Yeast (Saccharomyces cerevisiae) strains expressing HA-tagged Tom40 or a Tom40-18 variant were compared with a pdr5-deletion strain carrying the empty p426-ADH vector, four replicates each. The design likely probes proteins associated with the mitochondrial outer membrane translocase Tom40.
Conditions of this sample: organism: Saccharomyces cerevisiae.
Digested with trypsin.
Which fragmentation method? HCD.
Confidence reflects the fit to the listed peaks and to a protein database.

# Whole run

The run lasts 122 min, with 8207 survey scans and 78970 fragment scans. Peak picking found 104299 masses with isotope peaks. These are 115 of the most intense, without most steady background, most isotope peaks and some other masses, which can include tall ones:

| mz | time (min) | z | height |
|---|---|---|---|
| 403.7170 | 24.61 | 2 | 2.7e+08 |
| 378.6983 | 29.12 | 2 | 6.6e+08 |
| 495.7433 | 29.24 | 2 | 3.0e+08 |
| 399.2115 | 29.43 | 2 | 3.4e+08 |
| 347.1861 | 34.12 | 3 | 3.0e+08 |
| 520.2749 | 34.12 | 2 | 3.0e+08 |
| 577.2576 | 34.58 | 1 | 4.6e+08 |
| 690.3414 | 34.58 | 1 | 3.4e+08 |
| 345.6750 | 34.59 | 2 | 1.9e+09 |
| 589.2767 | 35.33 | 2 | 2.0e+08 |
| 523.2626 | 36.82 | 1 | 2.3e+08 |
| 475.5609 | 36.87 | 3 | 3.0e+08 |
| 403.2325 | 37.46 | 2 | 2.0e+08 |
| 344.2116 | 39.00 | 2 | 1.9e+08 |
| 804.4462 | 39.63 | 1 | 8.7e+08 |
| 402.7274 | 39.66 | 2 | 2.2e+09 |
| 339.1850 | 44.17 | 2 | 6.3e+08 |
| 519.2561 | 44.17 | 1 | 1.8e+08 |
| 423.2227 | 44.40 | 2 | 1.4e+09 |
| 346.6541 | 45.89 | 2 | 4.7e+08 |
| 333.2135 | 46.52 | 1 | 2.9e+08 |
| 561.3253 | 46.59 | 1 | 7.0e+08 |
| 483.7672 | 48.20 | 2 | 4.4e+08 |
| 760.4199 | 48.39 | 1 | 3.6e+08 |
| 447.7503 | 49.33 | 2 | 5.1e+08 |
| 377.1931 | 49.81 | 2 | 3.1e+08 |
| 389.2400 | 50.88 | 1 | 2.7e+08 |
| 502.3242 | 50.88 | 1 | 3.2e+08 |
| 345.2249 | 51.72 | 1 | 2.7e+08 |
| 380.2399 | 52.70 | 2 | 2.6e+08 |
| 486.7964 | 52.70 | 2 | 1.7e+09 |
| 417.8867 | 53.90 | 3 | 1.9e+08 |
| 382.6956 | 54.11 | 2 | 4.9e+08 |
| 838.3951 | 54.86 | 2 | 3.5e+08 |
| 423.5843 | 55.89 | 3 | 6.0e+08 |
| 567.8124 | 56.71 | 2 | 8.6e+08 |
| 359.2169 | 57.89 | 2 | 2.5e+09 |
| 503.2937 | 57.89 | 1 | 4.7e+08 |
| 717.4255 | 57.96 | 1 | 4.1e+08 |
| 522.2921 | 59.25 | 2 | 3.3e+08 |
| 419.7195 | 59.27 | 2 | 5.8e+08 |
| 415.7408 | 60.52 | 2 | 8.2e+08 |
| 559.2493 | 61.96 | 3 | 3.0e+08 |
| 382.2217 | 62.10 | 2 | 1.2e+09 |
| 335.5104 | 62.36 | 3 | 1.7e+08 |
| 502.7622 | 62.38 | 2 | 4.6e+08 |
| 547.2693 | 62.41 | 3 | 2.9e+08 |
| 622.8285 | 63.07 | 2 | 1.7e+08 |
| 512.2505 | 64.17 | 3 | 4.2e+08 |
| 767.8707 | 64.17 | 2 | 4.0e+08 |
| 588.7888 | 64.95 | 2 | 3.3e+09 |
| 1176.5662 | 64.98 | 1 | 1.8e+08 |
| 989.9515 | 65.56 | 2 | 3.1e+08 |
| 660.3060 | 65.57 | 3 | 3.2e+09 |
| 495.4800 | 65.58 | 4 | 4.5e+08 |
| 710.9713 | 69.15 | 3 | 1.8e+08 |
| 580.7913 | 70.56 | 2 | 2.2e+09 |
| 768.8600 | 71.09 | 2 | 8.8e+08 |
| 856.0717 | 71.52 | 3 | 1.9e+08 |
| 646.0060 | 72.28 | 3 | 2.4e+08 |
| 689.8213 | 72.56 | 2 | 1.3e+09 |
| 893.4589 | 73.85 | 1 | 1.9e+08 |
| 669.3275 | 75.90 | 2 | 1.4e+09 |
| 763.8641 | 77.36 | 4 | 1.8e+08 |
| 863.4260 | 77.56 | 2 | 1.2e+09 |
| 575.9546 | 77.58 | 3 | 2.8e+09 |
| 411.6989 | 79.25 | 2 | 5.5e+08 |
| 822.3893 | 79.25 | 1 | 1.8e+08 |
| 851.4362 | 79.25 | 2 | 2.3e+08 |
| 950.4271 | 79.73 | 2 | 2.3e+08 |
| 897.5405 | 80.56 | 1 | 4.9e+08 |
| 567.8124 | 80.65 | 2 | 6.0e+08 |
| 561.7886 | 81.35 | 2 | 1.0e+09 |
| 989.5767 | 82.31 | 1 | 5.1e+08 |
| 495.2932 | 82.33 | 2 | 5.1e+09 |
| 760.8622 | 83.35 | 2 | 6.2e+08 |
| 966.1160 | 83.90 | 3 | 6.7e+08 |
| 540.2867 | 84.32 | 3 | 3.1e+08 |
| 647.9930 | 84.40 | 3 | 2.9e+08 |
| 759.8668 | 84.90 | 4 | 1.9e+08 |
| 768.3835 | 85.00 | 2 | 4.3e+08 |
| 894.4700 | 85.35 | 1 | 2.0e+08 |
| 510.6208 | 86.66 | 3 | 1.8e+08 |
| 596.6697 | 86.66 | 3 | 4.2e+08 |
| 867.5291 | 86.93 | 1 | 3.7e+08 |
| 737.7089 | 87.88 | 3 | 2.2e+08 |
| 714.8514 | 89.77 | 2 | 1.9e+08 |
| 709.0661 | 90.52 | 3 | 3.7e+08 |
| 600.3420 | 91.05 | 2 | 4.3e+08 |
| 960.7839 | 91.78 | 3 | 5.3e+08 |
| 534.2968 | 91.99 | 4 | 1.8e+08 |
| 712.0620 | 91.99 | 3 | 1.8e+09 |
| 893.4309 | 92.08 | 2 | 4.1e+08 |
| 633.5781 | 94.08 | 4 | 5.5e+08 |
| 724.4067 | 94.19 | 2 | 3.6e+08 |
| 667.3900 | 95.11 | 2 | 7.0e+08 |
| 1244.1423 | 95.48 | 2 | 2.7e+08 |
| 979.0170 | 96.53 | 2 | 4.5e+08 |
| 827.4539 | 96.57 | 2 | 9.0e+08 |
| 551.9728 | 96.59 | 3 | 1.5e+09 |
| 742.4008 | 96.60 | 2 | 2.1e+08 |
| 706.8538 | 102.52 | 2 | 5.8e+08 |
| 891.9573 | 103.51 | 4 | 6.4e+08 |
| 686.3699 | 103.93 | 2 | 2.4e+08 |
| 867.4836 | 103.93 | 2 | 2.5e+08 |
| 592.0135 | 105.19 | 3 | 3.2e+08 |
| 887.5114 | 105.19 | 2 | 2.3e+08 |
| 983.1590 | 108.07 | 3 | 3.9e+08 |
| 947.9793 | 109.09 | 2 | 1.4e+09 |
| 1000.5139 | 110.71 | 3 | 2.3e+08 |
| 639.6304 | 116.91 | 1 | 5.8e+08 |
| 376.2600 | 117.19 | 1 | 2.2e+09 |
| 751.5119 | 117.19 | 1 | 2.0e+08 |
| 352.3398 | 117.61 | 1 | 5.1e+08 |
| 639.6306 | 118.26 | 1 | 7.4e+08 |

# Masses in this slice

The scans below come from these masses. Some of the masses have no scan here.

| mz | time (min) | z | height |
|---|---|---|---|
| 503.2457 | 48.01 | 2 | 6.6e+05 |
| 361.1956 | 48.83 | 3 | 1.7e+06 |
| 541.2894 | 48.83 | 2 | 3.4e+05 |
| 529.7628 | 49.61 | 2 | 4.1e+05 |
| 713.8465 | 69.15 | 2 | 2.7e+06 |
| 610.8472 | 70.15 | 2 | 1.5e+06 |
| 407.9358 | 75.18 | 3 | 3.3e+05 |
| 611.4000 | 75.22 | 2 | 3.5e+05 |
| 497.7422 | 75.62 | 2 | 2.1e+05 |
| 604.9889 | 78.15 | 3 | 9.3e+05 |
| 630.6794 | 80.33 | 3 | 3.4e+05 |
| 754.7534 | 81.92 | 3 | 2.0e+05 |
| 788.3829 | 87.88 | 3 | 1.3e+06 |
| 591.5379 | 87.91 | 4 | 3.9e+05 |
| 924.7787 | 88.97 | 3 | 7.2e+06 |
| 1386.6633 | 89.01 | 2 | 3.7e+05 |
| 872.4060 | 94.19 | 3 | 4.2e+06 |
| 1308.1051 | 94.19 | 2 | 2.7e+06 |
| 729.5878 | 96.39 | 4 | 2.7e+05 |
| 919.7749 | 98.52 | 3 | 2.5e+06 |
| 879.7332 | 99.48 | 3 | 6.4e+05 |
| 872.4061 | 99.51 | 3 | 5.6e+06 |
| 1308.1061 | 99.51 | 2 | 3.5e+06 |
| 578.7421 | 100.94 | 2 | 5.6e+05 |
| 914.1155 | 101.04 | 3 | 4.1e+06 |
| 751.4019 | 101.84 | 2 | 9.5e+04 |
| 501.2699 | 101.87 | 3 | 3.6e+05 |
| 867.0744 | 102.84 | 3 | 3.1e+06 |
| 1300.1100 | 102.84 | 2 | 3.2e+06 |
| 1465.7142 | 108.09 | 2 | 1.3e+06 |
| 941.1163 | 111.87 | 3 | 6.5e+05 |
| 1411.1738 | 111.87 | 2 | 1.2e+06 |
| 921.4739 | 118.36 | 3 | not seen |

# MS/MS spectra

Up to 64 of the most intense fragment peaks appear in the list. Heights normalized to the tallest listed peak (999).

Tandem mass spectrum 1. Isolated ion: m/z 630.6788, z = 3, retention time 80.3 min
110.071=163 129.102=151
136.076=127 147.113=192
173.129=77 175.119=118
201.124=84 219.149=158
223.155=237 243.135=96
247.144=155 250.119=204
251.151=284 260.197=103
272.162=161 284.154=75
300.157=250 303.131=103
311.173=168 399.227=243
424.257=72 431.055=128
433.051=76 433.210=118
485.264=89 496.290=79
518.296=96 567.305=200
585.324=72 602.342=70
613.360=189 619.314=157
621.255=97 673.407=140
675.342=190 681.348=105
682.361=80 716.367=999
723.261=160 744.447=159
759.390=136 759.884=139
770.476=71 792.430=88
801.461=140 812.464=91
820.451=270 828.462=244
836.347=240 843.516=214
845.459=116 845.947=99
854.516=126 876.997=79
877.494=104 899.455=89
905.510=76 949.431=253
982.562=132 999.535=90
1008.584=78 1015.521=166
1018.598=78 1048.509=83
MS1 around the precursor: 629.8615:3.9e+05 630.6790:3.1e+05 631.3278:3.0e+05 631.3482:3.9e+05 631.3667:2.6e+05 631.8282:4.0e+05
Fragment assignments: y1 147.113, y2 260.197, y8 854.516, y9^2 496.290, y13^2 682.361, y15^2 820.451, y16^2 876.997, b2 251.151, b8 899.455, b12^2 675.342, b14^2 759.390, y1-18 129.102, a2 223.155, imm(H) 110.071, imm(Y) 136.076, y16^2 13C 877.494
Proposed sequence: HLYLGSLDHAQNPALLK
P(correct): 99%

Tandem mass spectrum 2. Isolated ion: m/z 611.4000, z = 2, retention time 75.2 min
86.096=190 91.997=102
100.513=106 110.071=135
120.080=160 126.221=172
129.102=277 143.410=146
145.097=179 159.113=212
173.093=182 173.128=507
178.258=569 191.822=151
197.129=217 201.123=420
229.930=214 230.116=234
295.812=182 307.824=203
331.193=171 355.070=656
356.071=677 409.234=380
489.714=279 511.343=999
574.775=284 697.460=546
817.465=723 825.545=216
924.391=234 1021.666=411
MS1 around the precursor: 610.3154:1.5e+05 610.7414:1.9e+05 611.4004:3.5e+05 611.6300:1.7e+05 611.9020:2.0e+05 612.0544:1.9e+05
Fragment assignments: y6 697.460, y7 825.545, y9 1021.666, y9^2 511.343, b2 201.123, y1-18 129.102, a2 173.128, imm(L/I) 86.096
Proposed sequence: TVPVKPLQLVK
P(correct): 90%

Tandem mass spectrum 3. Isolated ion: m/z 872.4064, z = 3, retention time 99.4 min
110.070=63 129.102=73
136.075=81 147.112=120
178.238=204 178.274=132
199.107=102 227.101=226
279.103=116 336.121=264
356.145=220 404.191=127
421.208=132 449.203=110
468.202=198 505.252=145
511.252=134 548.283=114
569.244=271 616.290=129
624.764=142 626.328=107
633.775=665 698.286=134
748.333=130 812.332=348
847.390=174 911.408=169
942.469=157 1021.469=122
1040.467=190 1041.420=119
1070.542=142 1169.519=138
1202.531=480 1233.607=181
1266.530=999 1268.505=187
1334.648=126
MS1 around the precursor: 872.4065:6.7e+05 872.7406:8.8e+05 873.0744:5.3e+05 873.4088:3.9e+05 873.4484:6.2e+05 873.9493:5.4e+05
Fragment assignments: y1 147.112, y3 468.202, y4 569.244, y5 698.286, y6 812.332, y7 911.408, y10 1266.530, y10^2 633.775, b3 336.121, b4 449.203, y1-18 129.102, y6-64 748.333, y10-18^2 624.764, a4 421.208, int. PE-28 199.107, int. PE 227.101, int. PEE 356.145, imm(Y) 136.075
Proposed sequence: YDGIVLATMGAGSLPEEVNETC[+71.0371]M[+15.9949]K
P(correct): 90%

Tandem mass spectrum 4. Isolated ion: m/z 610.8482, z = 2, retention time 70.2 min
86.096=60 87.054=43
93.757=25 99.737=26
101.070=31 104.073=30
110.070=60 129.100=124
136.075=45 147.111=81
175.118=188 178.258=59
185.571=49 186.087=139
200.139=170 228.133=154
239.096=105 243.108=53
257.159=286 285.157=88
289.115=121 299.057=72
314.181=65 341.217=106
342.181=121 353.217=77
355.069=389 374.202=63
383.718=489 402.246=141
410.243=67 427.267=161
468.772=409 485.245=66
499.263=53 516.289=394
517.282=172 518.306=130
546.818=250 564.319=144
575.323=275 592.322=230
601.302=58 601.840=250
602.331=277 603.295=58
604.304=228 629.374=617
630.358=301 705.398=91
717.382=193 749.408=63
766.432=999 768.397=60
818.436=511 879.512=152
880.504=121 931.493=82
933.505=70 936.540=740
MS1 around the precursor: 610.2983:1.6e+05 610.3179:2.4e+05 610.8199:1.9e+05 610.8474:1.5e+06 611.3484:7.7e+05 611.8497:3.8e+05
Fragment assignments: y1 175.118, y3 402.246, y4 516.289, y5 629.374, y6 766.432, y6^2 383.718, y7 879.512, y8 936.540, y8^2 468.772, y9^2 518.306, y10^2 546.818, y11^2 575.323, b3 186.087, b4 285.157, b5 342.181, b7 592.322, b8 705.398, b10 933.505, y4-17 499.263, y6-17 749.408, a2 101.070, a4 257.159, a5 314.181, prec-18^2 601.840, prec-17^2 602.331, int. IN-28 200.139, int. IN 228.133, imm(L/I) 86.096, imm(N) 87.054, imm(H) 110.070
Proposed sequence: AGGVGLHINNIR
P(correct): 99%

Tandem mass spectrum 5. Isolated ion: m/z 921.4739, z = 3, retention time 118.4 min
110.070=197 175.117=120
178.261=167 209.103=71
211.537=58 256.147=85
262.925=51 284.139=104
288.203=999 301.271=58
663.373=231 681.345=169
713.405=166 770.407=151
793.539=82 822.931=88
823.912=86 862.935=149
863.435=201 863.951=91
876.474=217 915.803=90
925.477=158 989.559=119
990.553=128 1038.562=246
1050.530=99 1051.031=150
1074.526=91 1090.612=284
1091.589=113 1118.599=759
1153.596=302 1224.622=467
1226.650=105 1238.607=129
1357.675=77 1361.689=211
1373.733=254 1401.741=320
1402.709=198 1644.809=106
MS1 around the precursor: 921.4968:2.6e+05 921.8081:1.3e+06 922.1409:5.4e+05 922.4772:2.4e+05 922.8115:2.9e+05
Fragment assignments: y1 175.117, y2 288.203, y5 663.373, y7 925.477, y8 1038.562, y9 1153.596, y10 1224.622, y11 1361.689, y11^2 681.345, y13 1644.809, b7 713.405, b8 876.474, b9 989.559, b10 1118.599, b12 1401.741, b15^2 862.935, b18^2 1050.530, b5-18^2 256.147, a12 1373.733, prec-17^3 915.803, int. HA 209.103, int. PW 284.139, imm(H) 110.070, b15^2 13C 863.435, b18^2 13C 1051.031
Proposed sequence: RPGAFALYLEPWHADIFDFIDIR
P(correct): 99%

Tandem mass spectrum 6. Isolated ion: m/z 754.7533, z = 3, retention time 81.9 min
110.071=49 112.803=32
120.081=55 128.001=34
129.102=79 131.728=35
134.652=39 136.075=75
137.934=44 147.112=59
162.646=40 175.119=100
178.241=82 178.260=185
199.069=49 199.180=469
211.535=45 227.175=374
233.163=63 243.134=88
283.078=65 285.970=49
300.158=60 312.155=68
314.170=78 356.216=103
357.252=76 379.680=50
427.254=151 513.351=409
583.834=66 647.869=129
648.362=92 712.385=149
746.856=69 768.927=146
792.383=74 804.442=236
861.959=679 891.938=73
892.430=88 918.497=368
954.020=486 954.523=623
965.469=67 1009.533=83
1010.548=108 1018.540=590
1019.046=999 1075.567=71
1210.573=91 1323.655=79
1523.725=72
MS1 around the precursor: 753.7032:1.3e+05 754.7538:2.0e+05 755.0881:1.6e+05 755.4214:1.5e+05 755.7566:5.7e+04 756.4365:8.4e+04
Fragment assignments: y1 175.119, y4 513.351, y10^2 583.834, y11^2 647.869, y12^2 712.385, y13^2 768.927, y14^2 804.442, y15^2 861.959, y16^2 918.497, y17^2 954.020, y18^2 1018.540, b2 227.175, b3 356.216, b4 427.254, y18-18^2 1009.533, a2 199.180, int. LE 243.134, int. LEA 314.170, y17^2 13C 954.523, y18^2 13C 1019.046
Proposed sequence: LLEAIDAIEQPSRPTDKPLR
P(correct): 99%

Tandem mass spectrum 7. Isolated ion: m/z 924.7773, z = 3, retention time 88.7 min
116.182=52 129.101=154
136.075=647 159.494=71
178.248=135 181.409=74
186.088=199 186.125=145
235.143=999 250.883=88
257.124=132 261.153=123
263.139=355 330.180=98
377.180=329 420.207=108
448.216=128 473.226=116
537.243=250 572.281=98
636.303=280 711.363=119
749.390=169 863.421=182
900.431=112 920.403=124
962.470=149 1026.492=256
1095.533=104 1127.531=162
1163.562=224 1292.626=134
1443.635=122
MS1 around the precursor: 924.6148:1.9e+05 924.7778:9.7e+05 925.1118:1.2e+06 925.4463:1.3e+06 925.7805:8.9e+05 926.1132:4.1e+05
Fragment assignments: y2 261.153, y4 537.243, y5 636.303, y6 749.390, y7 863.421, y8 1026.492, y15^2 900.431, y20^2 1127.531, b2 263.139, b3 377.180, b4 448.216, y1-18 129.101, y20-64^2 1095.533, a2 235.143, int. NA 186.088, int. GK 186.125, int. NAA 257.124, imm(Y) 136.075
Proposed sequence: YVNAATGKPAPM[+15.9949]ISDDVYNIVM[+15.9949]ENK
P(correct): 90%

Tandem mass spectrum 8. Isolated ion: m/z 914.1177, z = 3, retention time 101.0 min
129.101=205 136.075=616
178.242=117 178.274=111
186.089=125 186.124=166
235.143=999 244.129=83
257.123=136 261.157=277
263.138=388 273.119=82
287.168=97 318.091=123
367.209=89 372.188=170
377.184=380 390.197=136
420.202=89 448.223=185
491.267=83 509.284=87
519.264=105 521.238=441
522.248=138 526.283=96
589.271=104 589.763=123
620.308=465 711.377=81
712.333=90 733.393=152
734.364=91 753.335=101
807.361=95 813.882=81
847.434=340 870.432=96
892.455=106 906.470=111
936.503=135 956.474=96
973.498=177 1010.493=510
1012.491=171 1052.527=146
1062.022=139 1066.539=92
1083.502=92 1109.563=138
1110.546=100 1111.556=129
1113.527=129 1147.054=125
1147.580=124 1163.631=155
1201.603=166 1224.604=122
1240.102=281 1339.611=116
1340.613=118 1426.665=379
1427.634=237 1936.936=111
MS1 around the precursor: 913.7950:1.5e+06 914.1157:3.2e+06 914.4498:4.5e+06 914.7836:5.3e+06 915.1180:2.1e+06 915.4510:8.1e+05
Against scan 7, the neutral mass is about 31.98 Da lighter. Recurring here: scan 7's b2, b3, b4 and y2. Shifted by that mass, divided by the ion's charge: scan 7's y20^2 to 1111.556.
Fragment assignments: y2 261.157, y3 390.197, y4 521.238, y6 733.393, y7 847.434, y8 1010.493, y9 1109.563, y10 1224.604, y11 1339.611, y12 1426.665, y20^2 1111.556, y21^2 1147.054, b2 263.138, b3 377.184, b4 448.223, b5 519.264, b6 620.308, b10 973.498, b12 1201.603, b21^2 1110.546, y1-18 129.101, y2-17 244.129, y3-18 372.188, b10-17 956.474, b20-17^2 1052.527, a2 235.143, int. NA 186.089, int. GK 186.124, int. NAA 257.123, int. SDD 318.091, imm(Y) 136.075, y11 13C 1340.613
Proposed sequence: YVNAATGKPAPMISDDVYNIVMENK
P(correct): 99%

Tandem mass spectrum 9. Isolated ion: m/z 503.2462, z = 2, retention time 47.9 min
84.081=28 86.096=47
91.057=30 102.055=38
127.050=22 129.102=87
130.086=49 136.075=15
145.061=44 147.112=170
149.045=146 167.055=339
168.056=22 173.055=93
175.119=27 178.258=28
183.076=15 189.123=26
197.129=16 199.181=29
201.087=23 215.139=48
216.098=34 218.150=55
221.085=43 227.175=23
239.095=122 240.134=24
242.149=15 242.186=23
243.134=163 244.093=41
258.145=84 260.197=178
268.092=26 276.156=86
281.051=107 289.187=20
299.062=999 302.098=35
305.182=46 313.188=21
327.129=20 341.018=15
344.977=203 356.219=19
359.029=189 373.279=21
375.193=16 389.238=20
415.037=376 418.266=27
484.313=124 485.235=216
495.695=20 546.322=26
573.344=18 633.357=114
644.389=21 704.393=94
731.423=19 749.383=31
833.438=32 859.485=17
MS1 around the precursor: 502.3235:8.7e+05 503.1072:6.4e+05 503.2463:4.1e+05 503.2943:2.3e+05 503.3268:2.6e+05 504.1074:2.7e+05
Fragment assignments: y1 147.112, y2 218.150, y3 305.182, y4 418.266, y5 546.322, y6 633.357, y7 704.393, y8 833.438, b2 173.055, b3 302.098, y1-18 129.102, y1-17 130.086, a2 145.061, imm(K-17) 84.081, imm(L/I) 86.096, imm(E) 102.055
Proposed sequence: GDEASQLSAK
P(correct): 99%

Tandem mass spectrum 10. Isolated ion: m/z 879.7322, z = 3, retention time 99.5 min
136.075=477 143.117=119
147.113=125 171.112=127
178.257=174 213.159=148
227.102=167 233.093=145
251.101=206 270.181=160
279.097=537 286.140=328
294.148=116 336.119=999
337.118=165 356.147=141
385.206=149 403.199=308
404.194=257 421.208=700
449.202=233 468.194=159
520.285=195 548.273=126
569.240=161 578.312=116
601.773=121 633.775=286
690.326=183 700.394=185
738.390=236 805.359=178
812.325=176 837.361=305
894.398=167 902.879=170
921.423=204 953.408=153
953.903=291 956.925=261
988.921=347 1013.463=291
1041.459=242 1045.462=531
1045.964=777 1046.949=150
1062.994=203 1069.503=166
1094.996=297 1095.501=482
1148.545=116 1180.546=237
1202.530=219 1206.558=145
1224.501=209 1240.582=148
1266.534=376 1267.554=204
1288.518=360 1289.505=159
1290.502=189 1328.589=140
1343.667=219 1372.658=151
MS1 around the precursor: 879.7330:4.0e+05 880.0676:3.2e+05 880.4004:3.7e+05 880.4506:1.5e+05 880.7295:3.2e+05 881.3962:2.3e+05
Fragment assignments: no assignments
Proposed sequence: no reliable match

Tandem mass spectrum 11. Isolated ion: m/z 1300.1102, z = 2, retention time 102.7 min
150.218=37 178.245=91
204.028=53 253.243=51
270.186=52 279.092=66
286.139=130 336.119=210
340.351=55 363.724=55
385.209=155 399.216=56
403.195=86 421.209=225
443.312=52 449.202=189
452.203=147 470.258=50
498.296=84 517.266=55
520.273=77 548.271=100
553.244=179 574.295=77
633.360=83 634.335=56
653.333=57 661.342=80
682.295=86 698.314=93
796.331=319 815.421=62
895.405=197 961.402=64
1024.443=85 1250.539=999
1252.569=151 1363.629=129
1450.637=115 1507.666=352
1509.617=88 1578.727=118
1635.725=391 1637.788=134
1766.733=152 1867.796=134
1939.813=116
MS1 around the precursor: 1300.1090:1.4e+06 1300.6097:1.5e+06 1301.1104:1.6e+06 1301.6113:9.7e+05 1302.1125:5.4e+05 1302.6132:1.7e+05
Against scan 3, the neutral mass is about 15.99 Da lighter. Shared peaks include scan 3's b3 and b4. Moved by the same mass: scan 3's y3 to 452.203, y4 to 553.244, y5 to 682.295, y6 to 796.331, y7 to 895.405.
Fragment assignments: y3 452.203, y4 553.244, y5 682.295, y6 796.331, y7 895.405, y8 1024.443, y10 1250.539, y11 1363.629, y12 1450.637, y13 1507.666, y14 1578.727, y15 1635.725, y17 1867.796, b3 336.119, b4 449.202, b5 548.271, y18-17^2 961.402, b8-18 815.421, a4 421.209, a5 520.273, int. DGI 286.139, int. DGIV 385.209
Proposed sequence: YDGIVLATMGAGSLPEEVNETC[+71.0371]MK
P(correct): 90%

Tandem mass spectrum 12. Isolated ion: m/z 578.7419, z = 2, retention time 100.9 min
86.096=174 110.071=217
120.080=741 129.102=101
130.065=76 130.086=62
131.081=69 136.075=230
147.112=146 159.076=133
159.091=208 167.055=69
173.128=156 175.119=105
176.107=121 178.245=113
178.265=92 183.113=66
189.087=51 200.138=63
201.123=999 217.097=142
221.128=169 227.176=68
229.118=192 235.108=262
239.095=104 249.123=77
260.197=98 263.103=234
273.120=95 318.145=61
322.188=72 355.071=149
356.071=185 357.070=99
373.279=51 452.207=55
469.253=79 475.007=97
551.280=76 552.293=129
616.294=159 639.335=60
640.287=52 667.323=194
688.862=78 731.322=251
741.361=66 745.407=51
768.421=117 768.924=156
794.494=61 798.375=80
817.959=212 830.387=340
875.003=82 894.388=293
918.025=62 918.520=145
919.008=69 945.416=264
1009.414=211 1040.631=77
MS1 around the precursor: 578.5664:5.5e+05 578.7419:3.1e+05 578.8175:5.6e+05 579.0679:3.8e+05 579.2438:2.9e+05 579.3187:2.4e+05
Fragment assignments: y1 175.119, y2 322.188, y3 469.253, y4 616.294, y5 731.322, y6 894.388, y7 1009.414, b2 263.103, y4-64 552.293, y5-64 667.323, y6-64 830.387, y7-64 945.416, a2 235.108, imm(F) 120.080, imm(Y) 136.075
Proposed sequence: FDYDM[+15.9949]FFR
P(correct): 99%

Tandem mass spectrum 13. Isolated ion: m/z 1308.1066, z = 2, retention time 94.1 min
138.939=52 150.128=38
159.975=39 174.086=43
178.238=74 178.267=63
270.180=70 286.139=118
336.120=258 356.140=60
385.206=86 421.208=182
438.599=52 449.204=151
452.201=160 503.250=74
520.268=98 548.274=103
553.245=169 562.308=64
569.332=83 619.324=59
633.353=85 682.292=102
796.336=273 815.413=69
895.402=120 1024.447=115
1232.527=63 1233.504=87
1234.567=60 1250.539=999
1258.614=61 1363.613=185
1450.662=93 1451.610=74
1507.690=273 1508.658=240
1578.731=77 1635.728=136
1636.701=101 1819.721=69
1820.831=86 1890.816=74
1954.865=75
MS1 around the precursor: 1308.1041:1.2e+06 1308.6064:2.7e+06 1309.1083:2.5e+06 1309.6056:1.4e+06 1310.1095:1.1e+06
Against scan 11, the neutral mass is about 15.99 Da heavier. The peaks in common include scan 11's y7, y8, y10, y11, y12, y13, y14 and y15.
Fragment assignments: y3 452.201, y4 553.245, y5 682.292, y6 796.336, y7 895.402, y8 1024.447, y10 1250.539, y11 1363.613, y12 1450.662, y13 1507.690, y14 1578.731, y15 1635.728, y18 1954.865, b3 336.120, b4 449.204, b5 548.274, y10-18 1232.527, y10-17 1233.504, a4 421.208, int. GIV 270.180, int. DGI 286.139, int. DGIV 385.206
Proposed sequence: YDGIVLATM[+15.9949]GAGSLPEEVNETC[+71.0371]MK
P(correct): 90%

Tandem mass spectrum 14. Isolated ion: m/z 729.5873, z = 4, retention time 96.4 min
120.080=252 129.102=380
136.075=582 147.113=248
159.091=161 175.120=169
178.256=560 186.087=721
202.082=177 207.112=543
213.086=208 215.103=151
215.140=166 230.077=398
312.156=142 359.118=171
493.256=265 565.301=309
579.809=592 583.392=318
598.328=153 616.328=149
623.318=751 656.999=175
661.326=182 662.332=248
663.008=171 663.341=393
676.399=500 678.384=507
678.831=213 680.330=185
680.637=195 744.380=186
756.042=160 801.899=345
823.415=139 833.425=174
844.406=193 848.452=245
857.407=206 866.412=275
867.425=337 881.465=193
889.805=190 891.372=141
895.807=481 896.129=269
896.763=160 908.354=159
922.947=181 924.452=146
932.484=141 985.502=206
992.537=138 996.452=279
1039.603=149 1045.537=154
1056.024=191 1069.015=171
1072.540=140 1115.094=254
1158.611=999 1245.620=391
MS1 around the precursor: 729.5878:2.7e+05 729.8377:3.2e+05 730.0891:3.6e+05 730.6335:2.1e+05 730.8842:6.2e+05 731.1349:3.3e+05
Fragment assignments: y1 147.113, y6 676.399, y8 848.452, y9 985.502, y9^2 493.256, y11 1245.620, y11^2 623.318, y13^2 744.380, y14^2 801.899, y15^2 866.412, y16^2 922.947, y18^2 1069.015, b2 230.077, b3 359.118, b7 908.354, y1-18 129.102, y12-18^2 678.831, y15-18^2 857.407, a2 202.082, int. DPV 312.156, imm(Y) 136.075
Proposed sequence: NDEEYKEYLEDIEPYHGDPVGYLK
P(correct): 99%

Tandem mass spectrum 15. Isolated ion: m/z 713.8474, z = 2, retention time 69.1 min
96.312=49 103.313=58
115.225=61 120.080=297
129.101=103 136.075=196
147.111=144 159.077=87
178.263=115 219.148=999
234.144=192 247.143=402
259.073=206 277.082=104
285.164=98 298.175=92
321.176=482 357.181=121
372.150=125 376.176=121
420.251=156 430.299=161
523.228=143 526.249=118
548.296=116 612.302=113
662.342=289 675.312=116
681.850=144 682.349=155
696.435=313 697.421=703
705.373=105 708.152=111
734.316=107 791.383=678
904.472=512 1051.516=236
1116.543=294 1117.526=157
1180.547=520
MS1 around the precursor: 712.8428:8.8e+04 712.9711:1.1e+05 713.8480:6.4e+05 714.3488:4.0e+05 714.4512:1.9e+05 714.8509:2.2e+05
Fragment assignments: y1 147.111, y2 234.144, y3 321.176, y4 420.251, y5 548.296, y6 662.342, y7 791.383, y8 904.472, y9 1051.516, y9^2 526.249, y10 1180.547, b2 247.143, b4 523.228, y1-18 129.101, y10-64 1116.543, a2 219.148, prec-64^2 681.850, int. EM[+15.9949]-18 259.073, int. EM[+15.9949] 277.082, int. ENQ 372.150, imm(F) 120.080, prec-64^2 13C 682.349
Proposed sequence: FVEM[+15.9949]IENQVSSK
P(correct): 99%

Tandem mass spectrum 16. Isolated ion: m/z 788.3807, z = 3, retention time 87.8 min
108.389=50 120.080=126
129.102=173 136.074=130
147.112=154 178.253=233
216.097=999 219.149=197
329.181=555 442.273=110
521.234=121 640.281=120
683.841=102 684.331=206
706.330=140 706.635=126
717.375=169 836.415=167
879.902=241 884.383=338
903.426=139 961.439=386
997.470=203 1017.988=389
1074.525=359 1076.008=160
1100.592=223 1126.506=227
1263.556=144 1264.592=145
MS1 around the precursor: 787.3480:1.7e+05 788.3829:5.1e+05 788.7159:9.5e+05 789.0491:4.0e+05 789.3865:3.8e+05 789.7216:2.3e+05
Fragment assignments: y1 147.112, y4 521.234, y7 884.383, y8 997.470, y9 1126.506, y10 1263.556, y15^2 879.902, y16^2 961.439, y17^2 1017.988, y18^2 1074.525, b2 216.097, b3 329.181, b4 442.273, b10 1100.592, b12^2 683.841, y1-18 129.102, imm(Y) 136.074
Proposed sequence: SQLLYSHSLAHELAEYC[+71.0371]EAK
P(correct): 90%

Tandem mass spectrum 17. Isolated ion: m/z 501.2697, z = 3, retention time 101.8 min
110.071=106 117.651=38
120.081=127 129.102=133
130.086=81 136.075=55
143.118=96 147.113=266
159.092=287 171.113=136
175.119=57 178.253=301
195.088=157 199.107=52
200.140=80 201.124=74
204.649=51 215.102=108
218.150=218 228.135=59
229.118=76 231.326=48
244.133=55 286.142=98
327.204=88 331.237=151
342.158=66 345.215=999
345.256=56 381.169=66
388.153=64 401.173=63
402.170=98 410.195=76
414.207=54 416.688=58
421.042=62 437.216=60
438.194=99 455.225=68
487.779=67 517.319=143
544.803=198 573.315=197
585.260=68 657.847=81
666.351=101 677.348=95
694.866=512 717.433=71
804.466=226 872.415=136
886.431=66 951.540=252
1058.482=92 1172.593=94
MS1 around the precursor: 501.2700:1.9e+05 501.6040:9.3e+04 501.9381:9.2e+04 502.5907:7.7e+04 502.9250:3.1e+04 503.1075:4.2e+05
Fragment assignments: y1 147.113, y2 218.150, y3 331.237, y4 517.319, y6 717.433, y7 804.466, y8 951.540, y9^2 544.803, y10^2 573.315, y11^2 666.351, y12^2 694.866, b2 171.113, b4 414.207, b8 886.431, y1-18 129.102, y1-17 130.086, y2-18 200.140, y2-17 201.124, y11-17^2 657.847, a2 143.118, int. GH 195.088, int. GHF 342.158, int. WGH 381.169, int. GWGH 438.194, imm(H) 110.071, imm(F) 120.081, imm(W) 159.092
Proposed sequence: LGWGHFSTVWLAK
P(correct): 99%

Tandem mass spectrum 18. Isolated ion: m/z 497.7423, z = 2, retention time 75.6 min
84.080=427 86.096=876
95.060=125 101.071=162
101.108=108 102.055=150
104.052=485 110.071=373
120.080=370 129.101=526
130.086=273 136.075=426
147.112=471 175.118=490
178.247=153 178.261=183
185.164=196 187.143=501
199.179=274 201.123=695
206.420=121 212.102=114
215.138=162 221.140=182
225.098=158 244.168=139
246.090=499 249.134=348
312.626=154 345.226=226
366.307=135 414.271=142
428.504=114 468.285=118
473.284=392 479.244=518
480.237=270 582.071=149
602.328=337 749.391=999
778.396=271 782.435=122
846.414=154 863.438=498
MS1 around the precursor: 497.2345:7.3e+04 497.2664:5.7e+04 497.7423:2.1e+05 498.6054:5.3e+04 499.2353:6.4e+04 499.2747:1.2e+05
Fragment assignments: y1 175.118, y3 345.226, y4 473.284, y5 602.328, y6 749.391, y7 863.438, b2 246.090, y7-17 846.414, imm(L/I) 86.096, imm(Q) 101.071, imm(E) 102.055, imm(M) 104.052, imm(F) 120.080
Proposed sequence: MNFEQGLR
P(correct): 99%

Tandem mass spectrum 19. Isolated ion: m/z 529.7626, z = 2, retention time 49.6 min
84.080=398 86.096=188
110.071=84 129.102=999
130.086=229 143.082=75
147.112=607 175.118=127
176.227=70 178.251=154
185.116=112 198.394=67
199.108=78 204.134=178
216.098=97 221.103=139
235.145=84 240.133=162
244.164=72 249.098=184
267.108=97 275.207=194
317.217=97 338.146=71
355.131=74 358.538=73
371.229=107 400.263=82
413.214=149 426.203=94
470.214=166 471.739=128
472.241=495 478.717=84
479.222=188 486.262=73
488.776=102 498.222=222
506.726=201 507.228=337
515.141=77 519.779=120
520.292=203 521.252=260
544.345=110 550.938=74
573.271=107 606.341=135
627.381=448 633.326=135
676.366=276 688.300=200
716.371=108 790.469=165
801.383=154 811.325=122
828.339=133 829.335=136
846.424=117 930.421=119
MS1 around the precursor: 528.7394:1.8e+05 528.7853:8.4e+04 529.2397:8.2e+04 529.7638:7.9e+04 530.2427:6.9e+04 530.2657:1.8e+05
Fragment assignments: y1 147.112, y2 275.207, y3 426.203, y4 573.271, y5 688.300, y6 801.383, y7 930.421, b3 371.229, b4 486.262, b5 633.326, y1-18 129.102, y1-17 130.086, b2-18 240.133, prec-17^2 521.252, imm(K-17) 84.080, imm(L/I) 86.096
Proposed sequence: KEIDFC[+47.9847]KK
P(correct): 40%
Alternatives: none of these (60%)

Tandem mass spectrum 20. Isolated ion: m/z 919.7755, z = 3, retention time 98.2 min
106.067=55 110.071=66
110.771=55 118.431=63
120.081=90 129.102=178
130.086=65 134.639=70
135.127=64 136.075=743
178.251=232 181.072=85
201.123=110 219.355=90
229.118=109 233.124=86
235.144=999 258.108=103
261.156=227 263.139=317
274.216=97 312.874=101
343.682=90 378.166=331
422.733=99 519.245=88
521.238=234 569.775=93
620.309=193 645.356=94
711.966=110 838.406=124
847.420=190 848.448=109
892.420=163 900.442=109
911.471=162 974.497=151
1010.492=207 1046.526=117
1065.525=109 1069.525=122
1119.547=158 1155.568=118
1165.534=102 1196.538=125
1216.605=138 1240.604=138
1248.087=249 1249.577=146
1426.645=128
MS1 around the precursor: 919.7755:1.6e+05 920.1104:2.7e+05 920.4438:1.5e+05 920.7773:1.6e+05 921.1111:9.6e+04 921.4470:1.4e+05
Relative to scan 8, this peptide measures about 16.97 Da heavier. Recurring here: scan 8's b2, y2, y4, y7, y8 and y12.
Fragment assignments: y2 261.156, y4 521.238, y5 620.309, y7 847.420, y8 1010.492, y12 1426.645, y15^2 892.420, y20^2 1119.547, y23^2 1248.087, b2 263.139, b3 378.166, b10 974.497, b20^2 1069.525, y1-18 129.102, y1-17 130.086, a2 235.144, int. IS 201.123, int. N[+0.9840]AA 258.108, imm(Y) 136.075
Proposed sequence: YVN[+0.9840]AATGKPAPM[+15.9949]ISDDVYNIVMENK
P(correct): 90%

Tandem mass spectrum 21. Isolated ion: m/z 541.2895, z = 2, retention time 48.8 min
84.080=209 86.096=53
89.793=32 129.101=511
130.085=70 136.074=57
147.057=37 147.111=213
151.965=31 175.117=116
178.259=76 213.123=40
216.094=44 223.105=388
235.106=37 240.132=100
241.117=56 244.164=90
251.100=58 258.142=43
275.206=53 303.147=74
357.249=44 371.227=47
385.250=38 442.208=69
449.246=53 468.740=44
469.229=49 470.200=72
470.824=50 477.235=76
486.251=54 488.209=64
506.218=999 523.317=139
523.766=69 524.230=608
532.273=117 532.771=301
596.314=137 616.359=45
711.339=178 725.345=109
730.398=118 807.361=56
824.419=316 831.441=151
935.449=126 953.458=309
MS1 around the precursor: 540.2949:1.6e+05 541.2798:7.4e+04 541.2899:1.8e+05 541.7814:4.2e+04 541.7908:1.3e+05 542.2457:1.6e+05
Fragment assignments: y1 147.111, y2 275.206, y3 449.246, y4 596.314, y5 711.339, y6 824.419, y7 953.458, y7^2 477.235, b2 258.142, b3 371.227, b4 486.251, b6 807.361, b7 935.449, y1-18 129.101, y1-17 130.085, b2-18 240.132, b2-17 241.117, b4-17 469.229, prec-18^2 532.273, prec-17^2 532.771, imm(K-17) 84.080, imm(L/I) 86.096
Proposed sequence: KEIDFC[+71.0371]KK
P(correct): 90%

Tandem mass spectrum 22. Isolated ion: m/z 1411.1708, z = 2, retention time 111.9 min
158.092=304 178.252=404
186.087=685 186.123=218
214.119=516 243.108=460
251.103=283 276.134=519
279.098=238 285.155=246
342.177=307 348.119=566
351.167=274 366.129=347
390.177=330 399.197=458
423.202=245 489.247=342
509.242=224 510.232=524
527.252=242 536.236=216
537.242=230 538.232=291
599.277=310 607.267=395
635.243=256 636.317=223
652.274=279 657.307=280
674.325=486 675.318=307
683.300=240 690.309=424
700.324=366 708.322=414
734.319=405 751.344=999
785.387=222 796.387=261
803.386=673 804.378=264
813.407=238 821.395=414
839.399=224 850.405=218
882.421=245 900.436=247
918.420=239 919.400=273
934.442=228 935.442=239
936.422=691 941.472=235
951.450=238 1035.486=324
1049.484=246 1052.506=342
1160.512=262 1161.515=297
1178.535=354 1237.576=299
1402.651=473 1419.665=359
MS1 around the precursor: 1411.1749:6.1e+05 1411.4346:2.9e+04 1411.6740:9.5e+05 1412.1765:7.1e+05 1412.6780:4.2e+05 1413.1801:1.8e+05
Fragment assignments: y3 351.167, y7 839.399, y12 1402.651, b2 279.098, b3 366.129, b5 536.236, b6 607.267, b7 708.322, b8 821.395, b9 935.442, b10 1049.484, b11 1178.535, b13 1419.665, y6-17 675.318, b3-18 348.119, b7-18 690.309, b8-18 803.386, b9-17 918.420, b11-18 1160.512, b11-17 1161.515, a2 251.103, int. VNA 285.155, int. LNN 342.177, int. FQN 390.177, int. NVNA 399.197, int. FFQ 423.202, int. FQNV 489.247, int. FFQN 537.242
Proposed sequence: DYSLGATLNNEQITTVDFFQNVNAF
P(correct): 99%

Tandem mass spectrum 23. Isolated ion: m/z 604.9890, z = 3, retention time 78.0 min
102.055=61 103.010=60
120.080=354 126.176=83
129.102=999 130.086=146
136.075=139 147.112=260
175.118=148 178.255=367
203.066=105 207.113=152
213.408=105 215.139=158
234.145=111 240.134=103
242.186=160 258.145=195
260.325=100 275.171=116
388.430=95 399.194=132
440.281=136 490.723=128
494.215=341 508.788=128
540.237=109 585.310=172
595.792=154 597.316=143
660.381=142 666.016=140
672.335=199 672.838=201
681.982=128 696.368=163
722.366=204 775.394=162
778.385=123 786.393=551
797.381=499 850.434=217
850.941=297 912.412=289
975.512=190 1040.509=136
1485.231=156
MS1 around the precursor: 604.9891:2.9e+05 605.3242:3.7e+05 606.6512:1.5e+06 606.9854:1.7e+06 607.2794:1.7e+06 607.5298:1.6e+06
Fragment assignments: y1 147.112, y2 275.171, y4 585.310, y6 797.381, y6^2 399.194, y7 912.412, y8 1040.509, y11^2 672.335, y13^2 786.393, y14^2 850.434, b2 242.186, b9^2 508.788, b12^2 696.368, y1-18 129.102, y1-17 130.086, y2-17 258.145, imm(E) 102.055, imm(F) 120.080, imm(Y) 136.075, y11^2 13C 672.838, y14^2 13C 850.941
Proposed sequence: LKEVFGVKDPDYFQK
P(correct): 99%

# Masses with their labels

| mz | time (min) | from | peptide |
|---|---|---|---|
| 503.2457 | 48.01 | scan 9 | GDEASQLSAK |
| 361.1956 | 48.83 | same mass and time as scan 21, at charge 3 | KEIDFC[+71.0371]KK |
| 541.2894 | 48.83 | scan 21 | KEIDFC[+71.0371]KK |
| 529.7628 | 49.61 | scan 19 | KEIDFC[+47.9847]KK (only a guess) |
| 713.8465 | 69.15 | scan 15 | FVEM[+15.9949]IENQVSSK |
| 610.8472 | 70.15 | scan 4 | AGGVGLHINNIR |
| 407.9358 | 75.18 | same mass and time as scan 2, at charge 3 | TVPVKPLQLVK |
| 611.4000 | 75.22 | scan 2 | TVPVKPLQLVK |
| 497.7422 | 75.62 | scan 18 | MNFEQGLR |
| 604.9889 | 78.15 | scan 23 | LKEVFGVKDPDYFQK |
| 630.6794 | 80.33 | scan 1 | HLYLGSLDHAQNPALLK |
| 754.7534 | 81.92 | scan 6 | LLEAIDAIEQPSRPTDKPLR |
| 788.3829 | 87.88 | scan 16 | SQLLYSHSLAHELAEYC[+71.0371]EAK |
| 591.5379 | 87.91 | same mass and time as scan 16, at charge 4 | SQLLYSHSLAHELAEYC[+71.0371]EAK |
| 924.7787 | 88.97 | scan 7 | YVNAATGKPAPM[+15.9949]ISDDVYNIVM[+15.9949]ENK |
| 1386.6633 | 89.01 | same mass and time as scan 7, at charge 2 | YVNAATGKPAPM[+15.9949]ISDDVYNIVM[+15.9949]ENK |
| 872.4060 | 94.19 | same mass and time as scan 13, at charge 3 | YDGIVLATM[+15.9949]GAGSLPEEVNETC[+71.0371]MK |
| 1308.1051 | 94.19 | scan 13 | YDGIVLATM[+15.9949]GAGSLPEEVNETC[+71.0371]MK |
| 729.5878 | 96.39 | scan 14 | NDEEYKEYLEDIEPYHGDPVGYLK |
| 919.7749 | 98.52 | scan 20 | YVN[+0.9840]AATGKPAPM[+15.9949]ISDDVYNIVMENK |
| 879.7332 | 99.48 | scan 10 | not assigned |
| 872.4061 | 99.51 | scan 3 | YDGIVLATMGAGSLPEEVNETC[+71.0371]M[+15.9949]K |
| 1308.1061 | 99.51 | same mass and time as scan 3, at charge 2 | YDGIVLATMGAGSLPEEVNETC[+71.0371]M[+15.9949]K |
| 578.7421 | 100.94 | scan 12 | FDYDM[+15.9949]FFR |
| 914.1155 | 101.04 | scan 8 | YVNAATGKPAPMISDDVYNIVMENK |
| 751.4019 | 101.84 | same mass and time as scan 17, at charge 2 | LGWGHFSTVWLAK |
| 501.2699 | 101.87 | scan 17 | LGWGHFSTVWLAK |
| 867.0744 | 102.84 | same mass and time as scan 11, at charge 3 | YDGIVLATMGAGSLPEEVNETC[+71.0371]MK |
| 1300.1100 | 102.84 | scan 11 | YDGIVLATMGAGSLPEEVNETC[+71.0371]MK |
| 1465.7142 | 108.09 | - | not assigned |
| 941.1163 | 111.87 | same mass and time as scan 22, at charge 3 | DYSLGATLNNEQITTVDFFQNVNAF |
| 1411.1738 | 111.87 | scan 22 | DYSLGATLNNEQITTVDFFQNVNAF |
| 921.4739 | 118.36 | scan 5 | RPGAFALYLEPWHADIFDFIDIR |